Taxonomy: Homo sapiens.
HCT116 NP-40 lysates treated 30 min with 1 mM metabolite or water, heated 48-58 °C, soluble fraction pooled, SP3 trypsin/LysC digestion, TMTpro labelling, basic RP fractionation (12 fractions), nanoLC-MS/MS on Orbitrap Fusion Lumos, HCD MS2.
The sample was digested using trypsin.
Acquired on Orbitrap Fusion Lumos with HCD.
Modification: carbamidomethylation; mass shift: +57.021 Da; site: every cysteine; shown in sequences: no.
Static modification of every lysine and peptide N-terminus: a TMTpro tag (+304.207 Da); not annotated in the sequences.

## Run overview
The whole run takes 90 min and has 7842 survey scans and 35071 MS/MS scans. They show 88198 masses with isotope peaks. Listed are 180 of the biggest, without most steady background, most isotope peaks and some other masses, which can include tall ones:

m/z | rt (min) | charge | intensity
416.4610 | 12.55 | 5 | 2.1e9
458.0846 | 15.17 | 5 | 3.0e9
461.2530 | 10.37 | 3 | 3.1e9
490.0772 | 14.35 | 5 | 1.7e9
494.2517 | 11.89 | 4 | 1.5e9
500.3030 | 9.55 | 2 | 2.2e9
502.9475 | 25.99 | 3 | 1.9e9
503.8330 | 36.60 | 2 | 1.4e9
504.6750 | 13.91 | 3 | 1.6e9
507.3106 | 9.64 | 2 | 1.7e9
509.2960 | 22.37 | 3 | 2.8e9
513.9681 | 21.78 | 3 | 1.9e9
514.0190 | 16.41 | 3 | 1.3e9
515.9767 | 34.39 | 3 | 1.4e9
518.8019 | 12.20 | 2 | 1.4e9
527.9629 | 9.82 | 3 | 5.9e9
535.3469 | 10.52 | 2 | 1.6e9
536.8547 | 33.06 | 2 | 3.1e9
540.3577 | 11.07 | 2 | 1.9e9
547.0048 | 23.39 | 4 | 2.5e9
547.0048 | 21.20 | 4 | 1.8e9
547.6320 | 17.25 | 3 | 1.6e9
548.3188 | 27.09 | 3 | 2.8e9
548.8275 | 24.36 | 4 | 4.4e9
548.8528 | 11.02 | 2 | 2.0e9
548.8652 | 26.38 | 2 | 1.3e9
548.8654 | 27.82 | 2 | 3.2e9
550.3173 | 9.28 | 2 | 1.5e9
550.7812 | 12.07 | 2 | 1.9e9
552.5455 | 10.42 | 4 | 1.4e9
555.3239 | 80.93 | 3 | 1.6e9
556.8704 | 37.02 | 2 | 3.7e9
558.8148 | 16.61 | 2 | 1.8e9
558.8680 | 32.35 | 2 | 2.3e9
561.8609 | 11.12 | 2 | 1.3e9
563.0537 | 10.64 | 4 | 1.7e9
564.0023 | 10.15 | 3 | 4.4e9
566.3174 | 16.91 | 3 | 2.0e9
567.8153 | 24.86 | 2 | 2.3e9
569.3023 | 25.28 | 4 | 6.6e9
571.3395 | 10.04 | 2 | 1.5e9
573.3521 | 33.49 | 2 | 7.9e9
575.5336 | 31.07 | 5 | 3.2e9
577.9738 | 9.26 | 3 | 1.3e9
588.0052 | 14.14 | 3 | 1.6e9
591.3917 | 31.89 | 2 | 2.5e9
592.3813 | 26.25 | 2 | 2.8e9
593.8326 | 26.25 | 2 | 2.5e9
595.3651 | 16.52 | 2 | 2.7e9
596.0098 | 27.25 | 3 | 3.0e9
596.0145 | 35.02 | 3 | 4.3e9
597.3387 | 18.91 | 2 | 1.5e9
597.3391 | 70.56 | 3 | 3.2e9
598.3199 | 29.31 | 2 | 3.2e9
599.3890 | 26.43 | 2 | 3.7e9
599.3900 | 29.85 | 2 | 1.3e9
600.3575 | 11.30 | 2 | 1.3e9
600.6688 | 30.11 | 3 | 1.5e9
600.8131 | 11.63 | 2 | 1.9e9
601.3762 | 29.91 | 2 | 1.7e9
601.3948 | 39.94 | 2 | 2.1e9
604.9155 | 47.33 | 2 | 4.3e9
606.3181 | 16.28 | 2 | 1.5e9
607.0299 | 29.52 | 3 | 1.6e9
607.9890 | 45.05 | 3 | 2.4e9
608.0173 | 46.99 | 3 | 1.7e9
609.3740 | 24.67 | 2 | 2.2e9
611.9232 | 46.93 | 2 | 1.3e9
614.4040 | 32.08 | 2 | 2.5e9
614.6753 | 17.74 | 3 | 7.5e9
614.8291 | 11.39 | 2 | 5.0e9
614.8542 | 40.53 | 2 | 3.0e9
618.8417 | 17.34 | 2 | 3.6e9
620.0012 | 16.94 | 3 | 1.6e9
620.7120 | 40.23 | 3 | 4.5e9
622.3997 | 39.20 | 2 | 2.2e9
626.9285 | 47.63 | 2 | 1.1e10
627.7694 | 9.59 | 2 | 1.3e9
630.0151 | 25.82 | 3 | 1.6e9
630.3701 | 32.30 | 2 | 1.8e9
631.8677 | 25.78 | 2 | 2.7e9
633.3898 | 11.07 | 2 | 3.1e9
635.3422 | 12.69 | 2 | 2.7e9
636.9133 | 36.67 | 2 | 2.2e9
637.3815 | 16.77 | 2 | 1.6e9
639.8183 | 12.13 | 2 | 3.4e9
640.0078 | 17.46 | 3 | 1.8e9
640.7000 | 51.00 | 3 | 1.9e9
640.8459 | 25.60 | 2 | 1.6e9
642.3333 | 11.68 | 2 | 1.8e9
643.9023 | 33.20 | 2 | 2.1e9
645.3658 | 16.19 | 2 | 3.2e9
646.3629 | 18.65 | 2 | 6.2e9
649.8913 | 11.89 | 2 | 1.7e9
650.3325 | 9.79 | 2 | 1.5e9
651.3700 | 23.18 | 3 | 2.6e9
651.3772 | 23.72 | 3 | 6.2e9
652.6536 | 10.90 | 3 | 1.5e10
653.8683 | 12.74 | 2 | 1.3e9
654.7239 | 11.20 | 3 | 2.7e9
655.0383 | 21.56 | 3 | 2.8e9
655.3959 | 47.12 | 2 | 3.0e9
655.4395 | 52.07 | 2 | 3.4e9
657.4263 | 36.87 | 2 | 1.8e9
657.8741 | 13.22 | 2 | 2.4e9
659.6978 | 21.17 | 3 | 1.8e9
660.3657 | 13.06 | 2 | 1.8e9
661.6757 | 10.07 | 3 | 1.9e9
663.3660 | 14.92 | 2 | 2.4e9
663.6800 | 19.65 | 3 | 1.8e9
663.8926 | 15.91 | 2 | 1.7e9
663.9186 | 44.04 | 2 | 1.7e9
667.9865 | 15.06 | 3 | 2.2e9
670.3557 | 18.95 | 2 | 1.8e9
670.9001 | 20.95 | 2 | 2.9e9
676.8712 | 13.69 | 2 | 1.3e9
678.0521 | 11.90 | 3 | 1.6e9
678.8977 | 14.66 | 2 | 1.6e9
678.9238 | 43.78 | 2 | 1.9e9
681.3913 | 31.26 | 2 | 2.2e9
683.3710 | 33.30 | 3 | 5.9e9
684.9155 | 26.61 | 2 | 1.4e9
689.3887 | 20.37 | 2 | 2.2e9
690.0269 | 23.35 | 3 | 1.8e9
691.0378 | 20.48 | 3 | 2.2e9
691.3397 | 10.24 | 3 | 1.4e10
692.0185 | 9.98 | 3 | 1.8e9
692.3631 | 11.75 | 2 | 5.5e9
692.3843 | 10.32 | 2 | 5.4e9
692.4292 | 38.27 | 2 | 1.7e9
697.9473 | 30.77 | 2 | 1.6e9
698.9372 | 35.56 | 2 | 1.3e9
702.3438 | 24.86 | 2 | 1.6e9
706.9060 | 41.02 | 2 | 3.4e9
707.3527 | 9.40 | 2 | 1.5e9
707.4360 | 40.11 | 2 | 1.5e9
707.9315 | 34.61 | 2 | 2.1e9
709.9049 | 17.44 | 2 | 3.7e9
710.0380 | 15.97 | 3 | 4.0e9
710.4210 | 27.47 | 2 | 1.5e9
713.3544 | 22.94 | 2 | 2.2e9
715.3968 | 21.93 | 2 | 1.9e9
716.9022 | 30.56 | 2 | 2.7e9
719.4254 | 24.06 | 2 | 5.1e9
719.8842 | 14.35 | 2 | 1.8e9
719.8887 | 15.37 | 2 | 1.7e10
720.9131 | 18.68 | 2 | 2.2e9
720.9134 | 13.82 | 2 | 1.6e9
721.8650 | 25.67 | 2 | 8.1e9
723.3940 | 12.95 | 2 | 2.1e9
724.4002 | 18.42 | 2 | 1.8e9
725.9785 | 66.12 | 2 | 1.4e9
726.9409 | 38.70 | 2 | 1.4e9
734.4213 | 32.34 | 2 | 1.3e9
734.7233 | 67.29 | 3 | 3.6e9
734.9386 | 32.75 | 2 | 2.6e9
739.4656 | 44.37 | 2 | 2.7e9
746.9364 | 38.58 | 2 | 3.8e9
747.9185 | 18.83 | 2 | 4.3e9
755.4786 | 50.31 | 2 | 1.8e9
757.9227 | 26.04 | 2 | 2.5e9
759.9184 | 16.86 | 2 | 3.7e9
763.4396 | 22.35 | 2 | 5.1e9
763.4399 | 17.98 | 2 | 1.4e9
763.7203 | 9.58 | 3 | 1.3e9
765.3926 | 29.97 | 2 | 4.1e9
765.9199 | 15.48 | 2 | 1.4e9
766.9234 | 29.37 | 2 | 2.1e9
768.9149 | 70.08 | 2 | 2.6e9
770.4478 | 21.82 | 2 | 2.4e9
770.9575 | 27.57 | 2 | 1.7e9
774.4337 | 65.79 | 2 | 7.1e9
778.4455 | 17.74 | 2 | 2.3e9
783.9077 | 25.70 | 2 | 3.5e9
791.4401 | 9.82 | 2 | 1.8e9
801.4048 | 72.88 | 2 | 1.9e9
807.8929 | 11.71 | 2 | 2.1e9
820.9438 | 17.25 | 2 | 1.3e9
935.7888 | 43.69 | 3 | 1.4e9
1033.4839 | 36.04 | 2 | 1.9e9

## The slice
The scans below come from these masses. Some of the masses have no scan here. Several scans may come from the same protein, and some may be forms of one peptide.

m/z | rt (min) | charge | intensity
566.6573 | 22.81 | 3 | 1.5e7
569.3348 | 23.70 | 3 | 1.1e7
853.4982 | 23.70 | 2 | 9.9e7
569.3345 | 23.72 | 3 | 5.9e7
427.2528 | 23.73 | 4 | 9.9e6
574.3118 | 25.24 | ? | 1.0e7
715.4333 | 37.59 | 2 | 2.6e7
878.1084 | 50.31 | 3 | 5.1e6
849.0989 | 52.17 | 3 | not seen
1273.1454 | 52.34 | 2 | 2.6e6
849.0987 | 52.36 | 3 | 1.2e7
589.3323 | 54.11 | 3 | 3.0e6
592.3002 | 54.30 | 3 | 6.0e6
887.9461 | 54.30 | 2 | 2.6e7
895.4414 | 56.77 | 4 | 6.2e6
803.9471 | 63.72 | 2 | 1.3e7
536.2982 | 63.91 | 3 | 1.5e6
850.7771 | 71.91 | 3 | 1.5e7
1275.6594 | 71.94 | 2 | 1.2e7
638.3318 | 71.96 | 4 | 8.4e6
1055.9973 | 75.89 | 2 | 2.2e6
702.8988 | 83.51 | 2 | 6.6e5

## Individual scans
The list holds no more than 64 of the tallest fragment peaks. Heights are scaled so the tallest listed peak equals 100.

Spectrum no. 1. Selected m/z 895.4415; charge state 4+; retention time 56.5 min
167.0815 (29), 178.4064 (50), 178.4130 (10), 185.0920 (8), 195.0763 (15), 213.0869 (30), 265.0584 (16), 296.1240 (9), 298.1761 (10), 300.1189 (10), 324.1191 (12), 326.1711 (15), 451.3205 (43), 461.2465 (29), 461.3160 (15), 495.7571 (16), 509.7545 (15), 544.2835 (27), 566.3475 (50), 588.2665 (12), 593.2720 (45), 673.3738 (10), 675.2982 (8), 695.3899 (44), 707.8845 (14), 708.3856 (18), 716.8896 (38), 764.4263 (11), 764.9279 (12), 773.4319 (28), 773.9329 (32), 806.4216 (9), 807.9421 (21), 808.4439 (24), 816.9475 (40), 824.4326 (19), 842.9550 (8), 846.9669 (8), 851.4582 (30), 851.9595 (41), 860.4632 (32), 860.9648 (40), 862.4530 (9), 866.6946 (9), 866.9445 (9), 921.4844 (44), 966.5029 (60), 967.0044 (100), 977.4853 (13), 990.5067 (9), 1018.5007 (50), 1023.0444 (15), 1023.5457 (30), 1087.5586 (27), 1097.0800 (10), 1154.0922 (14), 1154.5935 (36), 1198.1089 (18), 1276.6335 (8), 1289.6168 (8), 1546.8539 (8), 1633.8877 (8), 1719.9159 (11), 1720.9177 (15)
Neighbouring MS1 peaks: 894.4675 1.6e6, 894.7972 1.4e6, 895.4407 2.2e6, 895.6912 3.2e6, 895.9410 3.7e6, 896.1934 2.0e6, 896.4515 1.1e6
Call: RPPSQSLTSSSLSSPDIFDSPS[Phospho]PEEDK (prob. 0.99)
Marked peaks:
967.00	b16^2 isotope
966.50	b16^2
566.35	y2
593.27	y7^2
921.48	y5
695.39	y3
451.32	y1
851.96	b14-H2O^2 isotope
860.96	b14^2 isotope
816.95	b13^2
716.89	b11^2
1154.59	b19^2 isotope
773.93	b12^2 isotope
860.46	b14^2
851.46	b14-H2O^2
213.09	internal PD
1023.55	b17^2 isotope
167.08	internal PS-H2O
461.25	y5^2
773.43	b12^2
1087.56	y7-H3PO4
544.28	y7-H3PO4^2
808.44	b13-H2O^2 isotope
807.94	b13-H2O^2
824.43	y4
708.39	b11-H2O^2 isotope
495.76	y6-H3PO4^2
265.06	internal PS[Phospho]
461.32	b1
1720.92	b14 isotope
1023.04	b17^2
326.17	internal PDI
707.88	b11-H2O^2
1154.09	b19^2
588.27	internal PDIFD
764.93	b12-H2O^2 isotope
764.43	b12-H2O^2
1719.92	b14
300.12	internal SPD
673.37	b10^2
806.42	y4-H2O
990.51	y6-H3PO4
1289.62	y9-H3PO4
675.30	internal PDIFDS
185.09	internal PS

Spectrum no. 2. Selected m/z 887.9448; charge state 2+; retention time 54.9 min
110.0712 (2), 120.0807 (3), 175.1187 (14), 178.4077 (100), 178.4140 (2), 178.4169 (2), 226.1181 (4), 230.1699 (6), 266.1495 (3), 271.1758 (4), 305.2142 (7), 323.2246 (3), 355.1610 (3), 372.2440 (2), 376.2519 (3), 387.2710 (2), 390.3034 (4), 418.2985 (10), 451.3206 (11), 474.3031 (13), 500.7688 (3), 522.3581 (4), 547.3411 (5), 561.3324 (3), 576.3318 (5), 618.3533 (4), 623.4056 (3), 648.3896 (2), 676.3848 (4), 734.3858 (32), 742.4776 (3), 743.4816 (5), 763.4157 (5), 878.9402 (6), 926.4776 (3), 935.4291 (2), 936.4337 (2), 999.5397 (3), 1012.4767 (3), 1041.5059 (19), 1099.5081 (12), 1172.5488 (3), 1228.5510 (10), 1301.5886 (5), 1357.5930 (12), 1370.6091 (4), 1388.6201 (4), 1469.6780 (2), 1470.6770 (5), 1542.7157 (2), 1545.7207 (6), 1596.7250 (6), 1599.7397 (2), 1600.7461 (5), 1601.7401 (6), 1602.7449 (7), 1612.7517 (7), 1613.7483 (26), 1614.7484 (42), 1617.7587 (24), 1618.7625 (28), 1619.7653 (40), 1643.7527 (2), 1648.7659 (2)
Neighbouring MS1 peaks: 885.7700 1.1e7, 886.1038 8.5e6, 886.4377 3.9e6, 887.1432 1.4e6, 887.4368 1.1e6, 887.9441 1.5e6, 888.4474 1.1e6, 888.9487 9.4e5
Call: LEESYDMESVLR (prob. 0.99)
Marked peaks:
734.39	y6
1041.51	b6
175.12	y1
474.30	y4
1099.51	y9
1357.59	y11
418.30	b1
1228.55	y10
305.21	intact tag
878.94	precursor-H2O^2
547.34	b2
1301.59	b8
763.42	b4
390.30	a1
676.38	b3
1388.62	b9
1370.61	b9-H2O
271.18	y2-NH3
926.48	b5
1012.48	y8
1172.55	b7
387.27	y3
1469.68	b10-H2O
648.39	a3

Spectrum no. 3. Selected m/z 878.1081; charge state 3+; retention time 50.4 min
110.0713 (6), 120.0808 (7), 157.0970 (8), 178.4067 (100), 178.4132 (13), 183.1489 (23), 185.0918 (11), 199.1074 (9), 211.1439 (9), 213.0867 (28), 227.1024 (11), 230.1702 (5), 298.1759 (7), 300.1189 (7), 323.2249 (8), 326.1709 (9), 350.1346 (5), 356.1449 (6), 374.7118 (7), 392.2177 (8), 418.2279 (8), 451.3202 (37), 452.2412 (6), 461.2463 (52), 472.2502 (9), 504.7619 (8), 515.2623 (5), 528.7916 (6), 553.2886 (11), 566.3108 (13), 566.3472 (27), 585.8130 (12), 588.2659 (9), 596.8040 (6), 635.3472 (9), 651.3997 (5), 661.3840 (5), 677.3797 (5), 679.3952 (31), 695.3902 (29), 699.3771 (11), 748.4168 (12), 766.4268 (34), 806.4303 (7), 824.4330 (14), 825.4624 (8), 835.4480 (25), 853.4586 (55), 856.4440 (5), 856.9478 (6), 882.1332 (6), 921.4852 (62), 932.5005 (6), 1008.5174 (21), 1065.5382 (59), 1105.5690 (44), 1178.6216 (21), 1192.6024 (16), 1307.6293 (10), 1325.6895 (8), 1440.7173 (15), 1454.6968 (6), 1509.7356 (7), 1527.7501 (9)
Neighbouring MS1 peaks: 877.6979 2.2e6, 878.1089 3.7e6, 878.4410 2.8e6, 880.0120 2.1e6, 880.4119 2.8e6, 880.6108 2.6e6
Relative to scan 1, the neutral mass is about 946.43 Da lighter. Shared peaks include that scan's y1, y2, y3, y4, y5 and y5^2.
Call: SSSLSSPDIFDSPSPEEDK (prob. 0.99)
Marked peaks:
921.49	y5
1065.54	b8
853.46	b6
461.25	y5^2
1105.57	y7
451.32	y1
766.43	b5
679.40	b4
695.39	y3
213.09	internal PD
566.35	y2
835.45	b6-H2O
1008.52	y6
1178.62	b9
1192.60	y8
1440.72	b11
824.43	y4
566.31	b3
748.42	b5-H2O
227.10	internal PE
185.09	internal SP
553.29	y7^2
1307.63	y9
326.17	internal PDI
1527.75	b12
588.27	internal PDIFD
199.11	internal PE-CO
504.76	y6^2
157.10	internal SP-CO
1325.69	b10
825.46	a6
300.12	internal SPD
120.08	imm F
1509.74	b12-H2O
1454.70	y10
356.14	internal PEE
452.24	y5-H2O^2
932.50	b7-H2O
596.80	y8^2
651.40	a4
661.38	b4-H2O
677.38	y3-H2O
350.13	internal FDS

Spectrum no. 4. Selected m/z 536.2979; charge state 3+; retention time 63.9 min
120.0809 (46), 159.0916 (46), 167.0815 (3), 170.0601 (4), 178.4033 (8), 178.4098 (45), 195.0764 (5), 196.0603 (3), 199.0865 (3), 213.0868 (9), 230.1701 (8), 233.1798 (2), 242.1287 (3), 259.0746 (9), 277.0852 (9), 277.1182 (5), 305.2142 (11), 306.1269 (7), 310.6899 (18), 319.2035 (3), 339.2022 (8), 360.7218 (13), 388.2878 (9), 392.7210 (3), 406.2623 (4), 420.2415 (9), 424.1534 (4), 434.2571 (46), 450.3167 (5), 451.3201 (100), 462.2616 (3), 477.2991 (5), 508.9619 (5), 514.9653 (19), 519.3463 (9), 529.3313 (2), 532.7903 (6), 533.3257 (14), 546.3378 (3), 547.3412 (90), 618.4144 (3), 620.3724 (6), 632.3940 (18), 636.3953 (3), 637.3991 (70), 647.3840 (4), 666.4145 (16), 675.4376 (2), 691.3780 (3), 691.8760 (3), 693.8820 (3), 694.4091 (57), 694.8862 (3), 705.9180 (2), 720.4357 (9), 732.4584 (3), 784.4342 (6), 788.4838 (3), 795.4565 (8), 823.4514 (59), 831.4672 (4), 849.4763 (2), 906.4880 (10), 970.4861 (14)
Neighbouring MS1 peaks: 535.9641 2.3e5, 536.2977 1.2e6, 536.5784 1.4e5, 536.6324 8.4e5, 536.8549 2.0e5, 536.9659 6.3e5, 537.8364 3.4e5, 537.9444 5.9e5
Call: ELFEM[Oxidation]WK (prob. 0.99)
Marked peaks:
451.32	y1
547.34	b2
637.40	y2
823.45	b4
694.41	b3
120.08	imm F
159.09	imm W
434.26	b1
514.97	precursor-CH4SO^3
310.69	y2-NH3^2
666.41	a3
970.49	b5
360.72	y3-CH4SO^2
305.21	intact tag
906.49	b5-CH4SO
519.35	a2
277.09	internal EM[Oxidation]
259.07	internal EM[Oxidation]-H2O
720.44	y3-CH4SO
795.46	a4
784.43	y3
620.37	y2-NH3
277.12	internal FE
406.26	a1
424.15	internal FEM[Oxidation]
319.20	y2^2
392.72	y3^2
849.48	y4-CH4SO
529.33	b2-H2O

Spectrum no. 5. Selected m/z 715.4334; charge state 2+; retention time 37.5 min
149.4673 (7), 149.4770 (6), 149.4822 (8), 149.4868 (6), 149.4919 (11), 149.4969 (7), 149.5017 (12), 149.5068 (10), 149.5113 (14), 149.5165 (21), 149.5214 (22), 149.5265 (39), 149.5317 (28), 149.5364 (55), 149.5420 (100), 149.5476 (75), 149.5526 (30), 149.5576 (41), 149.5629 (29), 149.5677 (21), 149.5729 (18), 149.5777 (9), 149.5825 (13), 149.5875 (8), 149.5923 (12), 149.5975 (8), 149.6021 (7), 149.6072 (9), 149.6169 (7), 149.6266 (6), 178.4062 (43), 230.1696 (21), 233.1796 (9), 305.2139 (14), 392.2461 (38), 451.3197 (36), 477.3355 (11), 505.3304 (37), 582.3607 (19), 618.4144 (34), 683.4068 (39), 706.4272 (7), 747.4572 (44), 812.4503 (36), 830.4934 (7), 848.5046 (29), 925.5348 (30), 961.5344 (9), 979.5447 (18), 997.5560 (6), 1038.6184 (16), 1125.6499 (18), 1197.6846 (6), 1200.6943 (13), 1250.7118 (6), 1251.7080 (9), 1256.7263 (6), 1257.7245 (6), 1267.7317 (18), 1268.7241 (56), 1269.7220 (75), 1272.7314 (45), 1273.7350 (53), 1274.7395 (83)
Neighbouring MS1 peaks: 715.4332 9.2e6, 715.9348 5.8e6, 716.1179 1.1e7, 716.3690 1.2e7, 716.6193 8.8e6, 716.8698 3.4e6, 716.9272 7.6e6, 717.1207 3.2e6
Call: SIIETMK (prob. 0.99)
Marked peaks:
747.46	b4
683.41	y3
392.25	b1
505.33	b2
451.32	y1
812.45	y4
618.41	b3
925.53	y5
848.50	b5
582.36	y2
979.54	b6
1038.62	y6
305.21	intact tag
477.34	a2
961.53	b6-H2O
830.49	b5-H2O
706.43	precursor-H2O^2

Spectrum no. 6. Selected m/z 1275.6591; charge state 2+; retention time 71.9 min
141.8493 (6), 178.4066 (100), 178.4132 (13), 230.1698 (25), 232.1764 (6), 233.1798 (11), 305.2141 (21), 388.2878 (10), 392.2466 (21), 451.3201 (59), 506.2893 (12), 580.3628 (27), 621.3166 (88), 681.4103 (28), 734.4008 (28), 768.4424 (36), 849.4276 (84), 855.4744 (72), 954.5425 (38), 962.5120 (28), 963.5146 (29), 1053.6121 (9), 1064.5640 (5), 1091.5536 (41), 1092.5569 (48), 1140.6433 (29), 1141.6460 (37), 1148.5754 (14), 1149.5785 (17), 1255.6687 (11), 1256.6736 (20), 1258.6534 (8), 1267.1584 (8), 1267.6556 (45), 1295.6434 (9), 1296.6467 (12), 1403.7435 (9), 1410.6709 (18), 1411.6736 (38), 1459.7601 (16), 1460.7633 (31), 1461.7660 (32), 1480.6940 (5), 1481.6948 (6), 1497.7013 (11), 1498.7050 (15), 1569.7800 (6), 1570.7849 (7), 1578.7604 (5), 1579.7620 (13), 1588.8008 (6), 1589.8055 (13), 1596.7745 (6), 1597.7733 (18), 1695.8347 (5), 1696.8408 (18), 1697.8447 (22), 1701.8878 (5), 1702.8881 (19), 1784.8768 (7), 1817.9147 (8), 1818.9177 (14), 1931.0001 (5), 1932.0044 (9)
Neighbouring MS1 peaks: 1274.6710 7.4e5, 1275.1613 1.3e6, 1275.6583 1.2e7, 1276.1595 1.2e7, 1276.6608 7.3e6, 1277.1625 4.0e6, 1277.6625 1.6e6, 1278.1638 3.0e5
Call: SNDIDLEGFDSVVSSTEK (prob. 0.99)
Marked peaks:
621.32	b3
849.43	b5
855.47	y5
451.32	y1
1092.56	b7 isotope
1267.66	a9
1091.55	b7
954.54	y6
1141.65	y8 isotope
768.44	y4
1140.64	y8
963.51	b6 isotope
734.40	b4
962.51	b6
681.41	y3
580.36	y2
392.25	b1
305.21	intact tag
1410.67	b10
1149.58	b8 isotope
1459.76	y11
1498.71	b11 isotope
1148.58	b8
1296.65	b9 isotope
506.29	b2
1497.70	b11
1255.67	y9
1053.61	y7
1295.64	b9
1570.78	y12-H2O
1588.80	y12
1596.77	b12
1701.89	y13
1578.76	b12-H2O
1695.83	b13

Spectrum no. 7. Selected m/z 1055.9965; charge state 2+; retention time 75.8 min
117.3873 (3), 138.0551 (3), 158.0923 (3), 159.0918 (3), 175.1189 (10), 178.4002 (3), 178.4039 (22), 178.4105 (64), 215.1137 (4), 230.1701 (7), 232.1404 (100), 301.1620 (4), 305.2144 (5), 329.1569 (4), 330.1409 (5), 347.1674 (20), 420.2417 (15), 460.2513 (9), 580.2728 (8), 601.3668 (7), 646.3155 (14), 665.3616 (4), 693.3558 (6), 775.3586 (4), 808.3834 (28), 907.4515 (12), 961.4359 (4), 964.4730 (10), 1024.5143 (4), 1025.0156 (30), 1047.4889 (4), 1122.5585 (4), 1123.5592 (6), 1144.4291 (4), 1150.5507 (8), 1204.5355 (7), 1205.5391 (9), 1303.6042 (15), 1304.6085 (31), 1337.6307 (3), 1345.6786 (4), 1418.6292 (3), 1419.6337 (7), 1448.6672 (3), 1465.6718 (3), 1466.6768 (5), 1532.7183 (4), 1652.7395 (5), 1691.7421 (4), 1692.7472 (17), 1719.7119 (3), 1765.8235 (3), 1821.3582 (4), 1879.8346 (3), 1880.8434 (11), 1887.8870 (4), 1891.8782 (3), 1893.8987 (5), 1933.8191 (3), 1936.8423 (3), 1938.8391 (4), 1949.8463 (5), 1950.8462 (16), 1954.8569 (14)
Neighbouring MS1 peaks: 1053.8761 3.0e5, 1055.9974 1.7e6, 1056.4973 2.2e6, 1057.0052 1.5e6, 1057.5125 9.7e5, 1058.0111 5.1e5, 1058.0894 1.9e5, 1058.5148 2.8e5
Call: DCIDVGWWEGELN[Deamidated]GR (prob. 0.99)
Marked peaks:
232.14	y2
808.38	b4
347.17	y3
1303.60	y11
420.24	b1
646.32	y6
907.45	b5
964.47	b6
175.12	y1
1205.54	y10 isotope
460.25	y4
580.27	b2
1150.55	b7
1204.54	y10
693.36	b3
305.21	intact tag
330.14	y3-NH3
1691.74	y14
665.36	a3
329.16	y3-H2O
1122.56	a7
961.44	y8
1047.49	precursor-NH3^2
215.11	y2-NH3
775.36	y7
159.09	imm W
1418.63	y12
158.09	y1-NH3
1465.67	b9
1879.83	b13

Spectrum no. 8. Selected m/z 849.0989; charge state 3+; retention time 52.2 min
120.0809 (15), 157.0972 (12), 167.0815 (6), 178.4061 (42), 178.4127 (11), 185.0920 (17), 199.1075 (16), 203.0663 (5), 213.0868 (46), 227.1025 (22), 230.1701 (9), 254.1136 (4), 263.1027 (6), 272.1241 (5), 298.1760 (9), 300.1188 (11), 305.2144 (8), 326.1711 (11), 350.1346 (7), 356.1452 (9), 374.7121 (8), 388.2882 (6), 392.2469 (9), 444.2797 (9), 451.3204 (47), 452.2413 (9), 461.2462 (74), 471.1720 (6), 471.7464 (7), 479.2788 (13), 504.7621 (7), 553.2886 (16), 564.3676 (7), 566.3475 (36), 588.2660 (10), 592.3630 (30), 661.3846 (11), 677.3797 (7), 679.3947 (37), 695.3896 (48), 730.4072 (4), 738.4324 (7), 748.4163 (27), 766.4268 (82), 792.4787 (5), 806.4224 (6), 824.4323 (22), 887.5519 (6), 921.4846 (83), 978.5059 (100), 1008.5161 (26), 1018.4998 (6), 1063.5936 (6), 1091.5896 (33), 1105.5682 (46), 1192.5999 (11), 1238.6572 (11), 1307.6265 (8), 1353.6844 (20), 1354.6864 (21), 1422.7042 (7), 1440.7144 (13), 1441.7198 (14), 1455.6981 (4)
Against scan 3, the neutral mass is about 87.03 Da lighter. Recurring here: that scan's y5, y5^2, y6, y6^2, y7, y7^2, y8 and y9. Moved by the same mass: that scan's b3 to 479.28 (b2 here), b4 to 592.36 (b3 here), b5 to 679.39 (b4 here), b6 to 766.43 (b5 here), b8 to 978.51 (b7 here).
Call: SSLSSPDIFDSPSPEEDK (prob. 0.99)
Marked peaks:
978.51	b7
921.48	y5
766.43	b5
461.25	y5^2
695.39	y3
451.32	y1
1105.57	y7
213.09	internal PD
679.39	b4
566.35	y2
1091.59	b8
592.36	b3
748.42	b5-H2O
1008.52	y6
824.43	y4
227.10	internal PE
1354.69	b10 isotope
1353.68	b10
185.09	internal SP
199.11	internal PE-CO
553.29	y7^2
120.08	imm F
1441.72	b11 isotope
479.28	b2
1440.71	b11
157.10	internal SP-CO
326.17	internal PDI
1192.60	y8
661.38	b4-H2O
300.12	internal SPD
1238.66	b9
588.27	internal PDIFD
356.15	internal PEE
392.25	b1
452.24	y5-H2O^2
305.21	intact tag
1307.63	y9
504.76	y6^2
1422.70	b11-H2O
738.43	a5
564.37	a3
677.38	y3-H2O
350.13	internal FDS
1063.59	a8
263.10	internal FD
471.17	internal PEED
167.08	internal SP-H2O
806.42	y4-H2O
272.12	internal SSP
203.07	internal DS
254.11	internal SSP-H2O

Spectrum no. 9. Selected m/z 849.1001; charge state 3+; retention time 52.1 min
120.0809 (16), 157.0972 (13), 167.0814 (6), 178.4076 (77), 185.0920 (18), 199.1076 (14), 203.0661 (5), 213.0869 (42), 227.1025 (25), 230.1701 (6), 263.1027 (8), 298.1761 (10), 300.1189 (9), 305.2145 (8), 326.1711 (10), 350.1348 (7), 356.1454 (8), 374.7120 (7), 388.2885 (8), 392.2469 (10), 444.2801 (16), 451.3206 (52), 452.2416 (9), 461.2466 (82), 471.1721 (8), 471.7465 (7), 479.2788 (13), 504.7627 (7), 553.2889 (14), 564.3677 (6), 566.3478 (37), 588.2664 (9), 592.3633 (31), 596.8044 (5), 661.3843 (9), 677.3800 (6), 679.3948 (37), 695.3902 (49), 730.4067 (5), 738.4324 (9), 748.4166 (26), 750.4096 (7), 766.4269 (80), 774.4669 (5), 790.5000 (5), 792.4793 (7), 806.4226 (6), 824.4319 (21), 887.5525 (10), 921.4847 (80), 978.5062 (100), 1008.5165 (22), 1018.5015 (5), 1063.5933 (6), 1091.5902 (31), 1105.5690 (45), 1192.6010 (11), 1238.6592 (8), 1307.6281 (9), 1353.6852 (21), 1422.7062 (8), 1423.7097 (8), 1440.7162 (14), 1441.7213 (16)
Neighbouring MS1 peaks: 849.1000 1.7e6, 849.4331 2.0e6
Same precursor as scan 8 and at about the same time. The peaks in common include that scan's y5, y5^2, y6, y6^2, y7, y7^2, y8 and y9.
Call: SSLSSPDIFDSPSPEEDK (prob. 0.99)
Marked peaks:
978.51	b7
461.25	y5^2
766.43	b5
921.48	y5
451.32	y1
695.39	y3
1105.57	y7
213.09	internal PD
679.39	b4
566.35	y2
1091.59	b8
592.36	b3
748.42	b5-H2O
227.10	internal PE
1008.52	y6
1353.69	b10
824.43	y4
185.09	internal SP
120.08	imm F
1441.72	b11 isotope
1440.72	b11
553.29	y7^2
199.11	internal PE-CO
479.28	b2
157.10	internal SP-CO
1192.60	y8
392.25	b1
326.17	internal PDI
661.38	b4-H2O
300.12	internal SPD
738.43	a5
452.24	y5-H2O^2
1307.63	y9
588.27	internal PDIFD
1238.66	b9
1423.71	b11-H2O isotope
356.15	internal PEE
471.17	internal PEED
305.21	intact tag
1422.71	b11-H2O
263.10	internal FD
350.13	internal FDS
504.76	y6^2
806.42	y4-H2O
564.37	a3
1063.59	a8
167.08	internal SP-H2O
677.38	y3-H2O
596.80	y8^2
203.07	internal DS

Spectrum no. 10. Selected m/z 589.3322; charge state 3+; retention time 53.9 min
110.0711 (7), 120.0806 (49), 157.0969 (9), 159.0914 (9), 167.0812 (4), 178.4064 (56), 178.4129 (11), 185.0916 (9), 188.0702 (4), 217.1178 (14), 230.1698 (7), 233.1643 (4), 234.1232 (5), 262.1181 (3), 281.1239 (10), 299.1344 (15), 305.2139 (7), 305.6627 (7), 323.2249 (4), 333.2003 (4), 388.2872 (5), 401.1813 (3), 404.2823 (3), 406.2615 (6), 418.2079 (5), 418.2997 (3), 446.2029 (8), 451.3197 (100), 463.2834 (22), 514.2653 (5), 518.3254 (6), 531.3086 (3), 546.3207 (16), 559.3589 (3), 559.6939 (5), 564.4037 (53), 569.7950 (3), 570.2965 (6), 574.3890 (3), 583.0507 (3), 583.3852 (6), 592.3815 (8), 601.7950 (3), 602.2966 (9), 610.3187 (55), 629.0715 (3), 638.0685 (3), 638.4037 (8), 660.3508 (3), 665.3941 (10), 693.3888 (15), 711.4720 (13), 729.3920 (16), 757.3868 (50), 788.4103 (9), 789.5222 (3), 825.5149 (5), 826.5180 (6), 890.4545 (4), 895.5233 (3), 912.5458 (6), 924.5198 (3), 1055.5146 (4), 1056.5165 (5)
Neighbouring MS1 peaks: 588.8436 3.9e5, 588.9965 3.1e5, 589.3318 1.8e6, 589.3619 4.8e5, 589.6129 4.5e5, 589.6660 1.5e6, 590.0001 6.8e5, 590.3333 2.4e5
Call: TGM[Oxidation]FPSNFIK (prob. 0.99)
Marked peaks:
451.32	y1
610.32	b3
564.40	y2
757.39	b4
120.08	imm F
463.28	b2
729.39	a4
546.32	b3-CH4SO
693.39	b4-CH4SO
299.13	internal PSN
711.47	y3
281.12	internal PSN-H2O
185.09	internal PS
157.10	internal PS-CO
446.20	internal FPSN
305.21	intact tag
912.55	y5
406.26	b1
234.12	internal NF-CO
1056.52	b7 isotope
825.51	y4
167.08	internal PS-H2O
1055.51	b7
262.12	internal NF
895.52	y5-NH3

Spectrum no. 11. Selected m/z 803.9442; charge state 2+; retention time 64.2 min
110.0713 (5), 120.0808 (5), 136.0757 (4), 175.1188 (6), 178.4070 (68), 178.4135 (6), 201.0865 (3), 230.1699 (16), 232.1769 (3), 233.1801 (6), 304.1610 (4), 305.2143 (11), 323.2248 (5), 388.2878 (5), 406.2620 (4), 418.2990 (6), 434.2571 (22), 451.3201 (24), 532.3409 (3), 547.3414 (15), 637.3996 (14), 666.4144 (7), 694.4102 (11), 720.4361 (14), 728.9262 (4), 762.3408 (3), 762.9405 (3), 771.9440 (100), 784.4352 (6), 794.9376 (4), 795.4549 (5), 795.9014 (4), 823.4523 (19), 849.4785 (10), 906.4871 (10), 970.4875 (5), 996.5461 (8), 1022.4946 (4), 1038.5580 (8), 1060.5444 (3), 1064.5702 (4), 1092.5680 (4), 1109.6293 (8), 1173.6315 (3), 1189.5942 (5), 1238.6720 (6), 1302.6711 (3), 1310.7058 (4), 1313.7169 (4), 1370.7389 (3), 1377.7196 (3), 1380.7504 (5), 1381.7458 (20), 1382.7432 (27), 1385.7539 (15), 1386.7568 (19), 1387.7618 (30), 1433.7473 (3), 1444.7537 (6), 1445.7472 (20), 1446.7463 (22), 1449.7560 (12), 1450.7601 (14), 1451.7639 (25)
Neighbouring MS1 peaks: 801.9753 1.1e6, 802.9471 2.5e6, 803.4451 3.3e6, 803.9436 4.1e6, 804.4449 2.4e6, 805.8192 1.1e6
The same neutral mass as scan 4, in a different charge state and at about the same time. Recurring here: scan 4's b1, b2, b3, b4, b5, y1, y2 and y3.
Call: ELFEM[Oxidation]WK (prob. 0.99)
Marked peaks:
771.94	precursor-CH4SO^2
451.32	y1
434.26	b1
823.45	b4
547.34	b2
720.44	y3-CH4SO
637.40	y2
305.21	intact tag
694.41	b3
906.49	b5-CH4SO
849.48	y4-CH4SO
996.55	y5-CH4SO
1109.63	y6-CH4SO
666.41	a3
784.44	y3
795.45	a4
970.49	b5
120.08	imm F
406.26	a1
1092.57	b6-CH4SO
794.94	precursor-H2O^2
1173.63	y6
1060.54	y5

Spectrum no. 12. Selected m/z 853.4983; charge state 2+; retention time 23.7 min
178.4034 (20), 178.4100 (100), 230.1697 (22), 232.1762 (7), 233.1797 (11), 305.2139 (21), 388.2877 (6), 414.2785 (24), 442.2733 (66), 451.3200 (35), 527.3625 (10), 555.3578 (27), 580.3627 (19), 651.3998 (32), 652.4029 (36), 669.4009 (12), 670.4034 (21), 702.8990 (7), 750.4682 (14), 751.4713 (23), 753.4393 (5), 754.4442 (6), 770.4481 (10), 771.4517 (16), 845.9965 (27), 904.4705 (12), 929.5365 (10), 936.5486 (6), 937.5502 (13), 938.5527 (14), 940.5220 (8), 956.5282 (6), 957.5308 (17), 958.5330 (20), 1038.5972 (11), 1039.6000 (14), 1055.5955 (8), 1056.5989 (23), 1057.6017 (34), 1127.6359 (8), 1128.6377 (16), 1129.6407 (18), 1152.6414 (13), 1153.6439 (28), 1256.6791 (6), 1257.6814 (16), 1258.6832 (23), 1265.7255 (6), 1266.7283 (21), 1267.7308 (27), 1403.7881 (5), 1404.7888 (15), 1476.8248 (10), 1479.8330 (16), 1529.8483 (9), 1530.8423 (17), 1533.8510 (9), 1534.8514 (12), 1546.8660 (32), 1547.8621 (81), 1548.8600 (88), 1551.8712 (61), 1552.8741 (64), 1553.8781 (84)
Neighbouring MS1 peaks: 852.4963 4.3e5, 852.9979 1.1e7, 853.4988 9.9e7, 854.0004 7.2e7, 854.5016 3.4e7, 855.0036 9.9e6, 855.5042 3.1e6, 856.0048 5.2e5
Call: HINTWVAEK (prob. 0.99)
Marked peaks:
442.27	b1
451.32	y1
651.40	y3
555.36	b2
414.28	a1
305.21	intact tag
580.36	y2
750.47	y4
669.40	b3
770.45	b4
527.36	a2
1055.60	b6
956.53	b5
936.55	y5

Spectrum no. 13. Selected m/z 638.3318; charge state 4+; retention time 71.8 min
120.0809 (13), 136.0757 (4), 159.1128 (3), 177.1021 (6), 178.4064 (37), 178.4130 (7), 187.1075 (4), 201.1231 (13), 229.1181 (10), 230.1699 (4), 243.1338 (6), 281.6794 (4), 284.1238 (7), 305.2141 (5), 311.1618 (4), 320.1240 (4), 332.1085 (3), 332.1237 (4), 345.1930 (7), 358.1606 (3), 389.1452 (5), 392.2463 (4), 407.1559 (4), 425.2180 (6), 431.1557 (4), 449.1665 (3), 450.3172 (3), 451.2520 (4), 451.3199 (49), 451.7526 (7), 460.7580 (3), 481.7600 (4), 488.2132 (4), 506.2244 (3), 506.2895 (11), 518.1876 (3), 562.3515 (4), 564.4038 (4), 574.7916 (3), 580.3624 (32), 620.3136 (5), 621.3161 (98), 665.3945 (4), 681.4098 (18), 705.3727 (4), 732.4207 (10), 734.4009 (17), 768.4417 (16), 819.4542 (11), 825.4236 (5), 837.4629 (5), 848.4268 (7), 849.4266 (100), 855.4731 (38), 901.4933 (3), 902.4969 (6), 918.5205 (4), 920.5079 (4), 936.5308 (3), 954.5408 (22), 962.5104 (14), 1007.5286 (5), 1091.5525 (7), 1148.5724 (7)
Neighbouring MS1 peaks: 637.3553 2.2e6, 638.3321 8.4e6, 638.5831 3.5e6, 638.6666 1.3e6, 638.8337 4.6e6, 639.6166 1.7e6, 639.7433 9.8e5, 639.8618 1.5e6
The same neutral mass as scan 6, at another charge and at about the same time. Shared peaks include scan 6's b7, b8, y1, y2, y3, y4, y5 and y6.
Call: SNDIDLEGFDSVVSSTEK (prob. 0.99)
Marked peaks:
849.43	b5
621.32	b3
451.32	y1
855.47	y5
580.36	y2
954.54	y6
681.41	y3
734.40	b4
768.44	y4
962.51	b6
120.08	imm F
201.12	internal DI-CO
506.29	b2
229.12	internal DI
1091.55	b7
1148.57	b8
243.13	internal LE
305.21	intact tag
837.46	y5-H2O
187.11	internal SV
320.12	internal GFD
562.35	y2-H2O
392.25	b1
407.16	internal GFDS
281.68	y2-H2O^2
358.16	internal DLE
159.11	internal SV-CO
936.53	y6-H2O
449.17	internal EGFD

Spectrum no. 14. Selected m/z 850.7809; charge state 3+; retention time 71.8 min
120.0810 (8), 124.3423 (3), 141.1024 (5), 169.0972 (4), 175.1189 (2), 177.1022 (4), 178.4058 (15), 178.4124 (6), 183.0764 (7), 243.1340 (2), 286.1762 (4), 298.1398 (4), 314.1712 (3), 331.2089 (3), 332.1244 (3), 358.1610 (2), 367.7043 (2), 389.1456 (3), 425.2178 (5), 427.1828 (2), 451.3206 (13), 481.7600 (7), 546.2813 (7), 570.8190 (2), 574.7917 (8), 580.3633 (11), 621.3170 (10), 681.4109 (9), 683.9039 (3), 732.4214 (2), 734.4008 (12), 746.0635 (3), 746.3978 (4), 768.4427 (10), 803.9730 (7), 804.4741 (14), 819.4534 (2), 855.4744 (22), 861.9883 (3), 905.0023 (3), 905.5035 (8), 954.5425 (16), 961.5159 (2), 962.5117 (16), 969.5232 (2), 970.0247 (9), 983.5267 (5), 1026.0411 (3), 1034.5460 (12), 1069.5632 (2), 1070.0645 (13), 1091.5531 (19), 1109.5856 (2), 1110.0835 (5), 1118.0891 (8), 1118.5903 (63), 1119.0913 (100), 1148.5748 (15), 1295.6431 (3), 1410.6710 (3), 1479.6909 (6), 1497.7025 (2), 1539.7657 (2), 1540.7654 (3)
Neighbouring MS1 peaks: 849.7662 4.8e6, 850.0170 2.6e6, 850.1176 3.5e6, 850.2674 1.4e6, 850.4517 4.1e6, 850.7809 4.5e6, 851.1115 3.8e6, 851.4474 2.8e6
The same neutral mass as scan 6, in a different charge state and at about the same time. The peaks in common include that scan's b10, b11, y1, y2, y3, y4, y5 and y6.
Call: SNDIDLEGFDSVVSSTEK (prob. 0.90)
Marked peaks:
855.47	y5
1091.55	b7
962.51	b6
954.54	y6
1148.57	b8
451.32	y1
734.40	b4
580.36	y2
768.44	y4
621.32	b3
681.41	y3
120.08	imm F
1479.69	b11-H2O
286.18	internal SVV
1410.67	b10
1295.64	b9
358.16	internal DLE
1497.70	b11

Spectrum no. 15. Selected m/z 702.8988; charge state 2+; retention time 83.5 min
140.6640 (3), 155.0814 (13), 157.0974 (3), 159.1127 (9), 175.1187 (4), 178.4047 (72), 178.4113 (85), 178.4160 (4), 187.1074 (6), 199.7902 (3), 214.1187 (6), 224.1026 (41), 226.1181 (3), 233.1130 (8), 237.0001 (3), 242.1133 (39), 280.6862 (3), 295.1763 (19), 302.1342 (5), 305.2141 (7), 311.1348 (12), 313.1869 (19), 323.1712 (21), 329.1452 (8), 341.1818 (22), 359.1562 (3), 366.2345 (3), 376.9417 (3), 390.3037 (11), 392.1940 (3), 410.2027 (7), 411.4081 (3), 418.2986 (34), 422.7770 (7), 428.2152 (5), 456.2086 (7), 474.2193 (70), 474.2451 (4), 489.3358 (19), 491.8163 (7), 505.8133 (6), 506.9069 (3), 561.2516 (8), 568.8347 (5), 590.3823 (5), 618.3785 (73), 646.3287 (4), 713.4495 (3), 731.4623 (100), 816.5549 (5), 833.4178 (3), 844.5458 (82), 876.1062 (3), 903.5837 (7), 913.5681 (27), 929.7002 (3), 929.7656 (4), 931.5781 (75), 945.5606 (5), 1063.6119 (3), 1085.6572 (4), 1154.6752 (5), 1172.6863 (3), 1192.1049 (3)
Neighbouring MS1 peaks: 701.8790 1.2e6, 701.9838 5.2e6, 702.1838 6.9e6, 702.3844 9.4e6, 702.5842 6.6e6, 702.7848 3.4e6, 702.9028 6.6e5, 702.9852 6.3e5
Call: IAELLSPGSVD (prob. 0.99)
Marked peaks:
731.46	b4
844.55	b5
931.58	b6
618.38	b3
474.22	y5
224.10	internal SPG-H2O
242.11	internal SPG
418.30	b1
913.57	b6-H2O
341.18	internal PGSV
489.34	b2
155.08	internal PG
390.30	a1
159.11	internal SV-CO
329.15	internal SPGS
561.25	y6
233.11	y2
903.58	a6
305.21	intact tag
456.21	y5-H2O
187.11	internal SV
302.13	y3-H2O
590.38	a3
816.55	a5
1154.68	b9-H2O
1085.66	b8
1172.69	b9
713.45	b4-H2O
359.16	y4-H2O

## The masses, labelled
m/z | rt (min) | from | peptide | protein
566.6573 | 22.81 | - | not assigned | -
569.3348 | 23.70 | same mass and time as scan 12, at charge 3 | HINTWVAEK | SERPINB6
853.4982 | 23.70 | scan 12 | HINTWVAEK | SERPINB6
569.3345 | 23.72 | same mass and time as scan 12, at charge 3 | HINTWVAEK | SERPINB6
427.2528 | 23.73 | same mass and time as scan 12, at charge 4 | HINTWVAEK | SERPINB6
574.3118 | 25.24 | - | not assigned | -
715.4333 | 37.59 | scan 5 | SIIETMK | SH3KBP1
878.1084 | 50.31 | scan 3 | SSSLSSPDIFDSPSPEEDK | SH3KBP1
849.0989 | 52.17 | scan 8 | SSLSSPDIFDSPSPEEDK | SH3KBP1
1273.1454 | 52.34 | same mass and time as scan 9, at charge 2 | SSLSSPDIFDSPSPEEDK | SH3KBP1
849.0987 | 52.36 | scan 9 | SSLSSPDIFDSPSPEEDK | SH3KBP1
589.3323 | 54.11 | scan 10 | TGM[Oxidation]FPSNFIK | SH3KBP1
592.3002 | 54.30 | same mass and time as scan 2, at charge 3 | LEESYDMESVLR | SERPINB6
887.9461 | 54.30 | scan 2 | LEESYDMESVLR | SERPINB6
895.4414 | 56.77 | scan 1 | RPPSQSLTSSSLSSPDIFDSPS[Phospho]PEEDK | SH3KBP1
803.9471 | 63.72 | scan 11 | ELFEM[Oxidation]WK | MRPL44
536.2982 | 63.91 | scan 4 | ELFEM[Oxidation]WK | MRPL44
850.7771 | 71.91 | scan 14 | SNDIDLEGFDSVVSSTEK | SH3KBP1
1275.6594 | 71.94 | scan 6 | SNDIDLEGFDSVVSSTEK | SH3KBP1
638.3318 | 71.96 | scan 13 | SNDIDLEGFDSVVSSTEK | SH3KBP1
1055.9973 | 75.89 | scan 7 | DCIDVGWWEGELN[Deamidated]GR | SH3KBP1
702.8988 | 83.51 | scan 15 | IAELLSPGSVD | SERPINB6

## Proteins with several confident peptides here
- Scans 1, 3, 5, 6, 7, 8, 9, 10, 13 and 14: 7 peptides of SH3 domain-containing kinase-binding protein 1 (SH3KBP1, Q96B97). These scans cover residues 144-153, 300-314, 458-475, 490-516 and 621-627 of its 665 residues.
- Scans 2, 12 and 15: 3 peptides of Serpin B6 (SERPINB6, P35237). These scans cover residues 133-141, 146-156 and 276-287 of its 376 residues.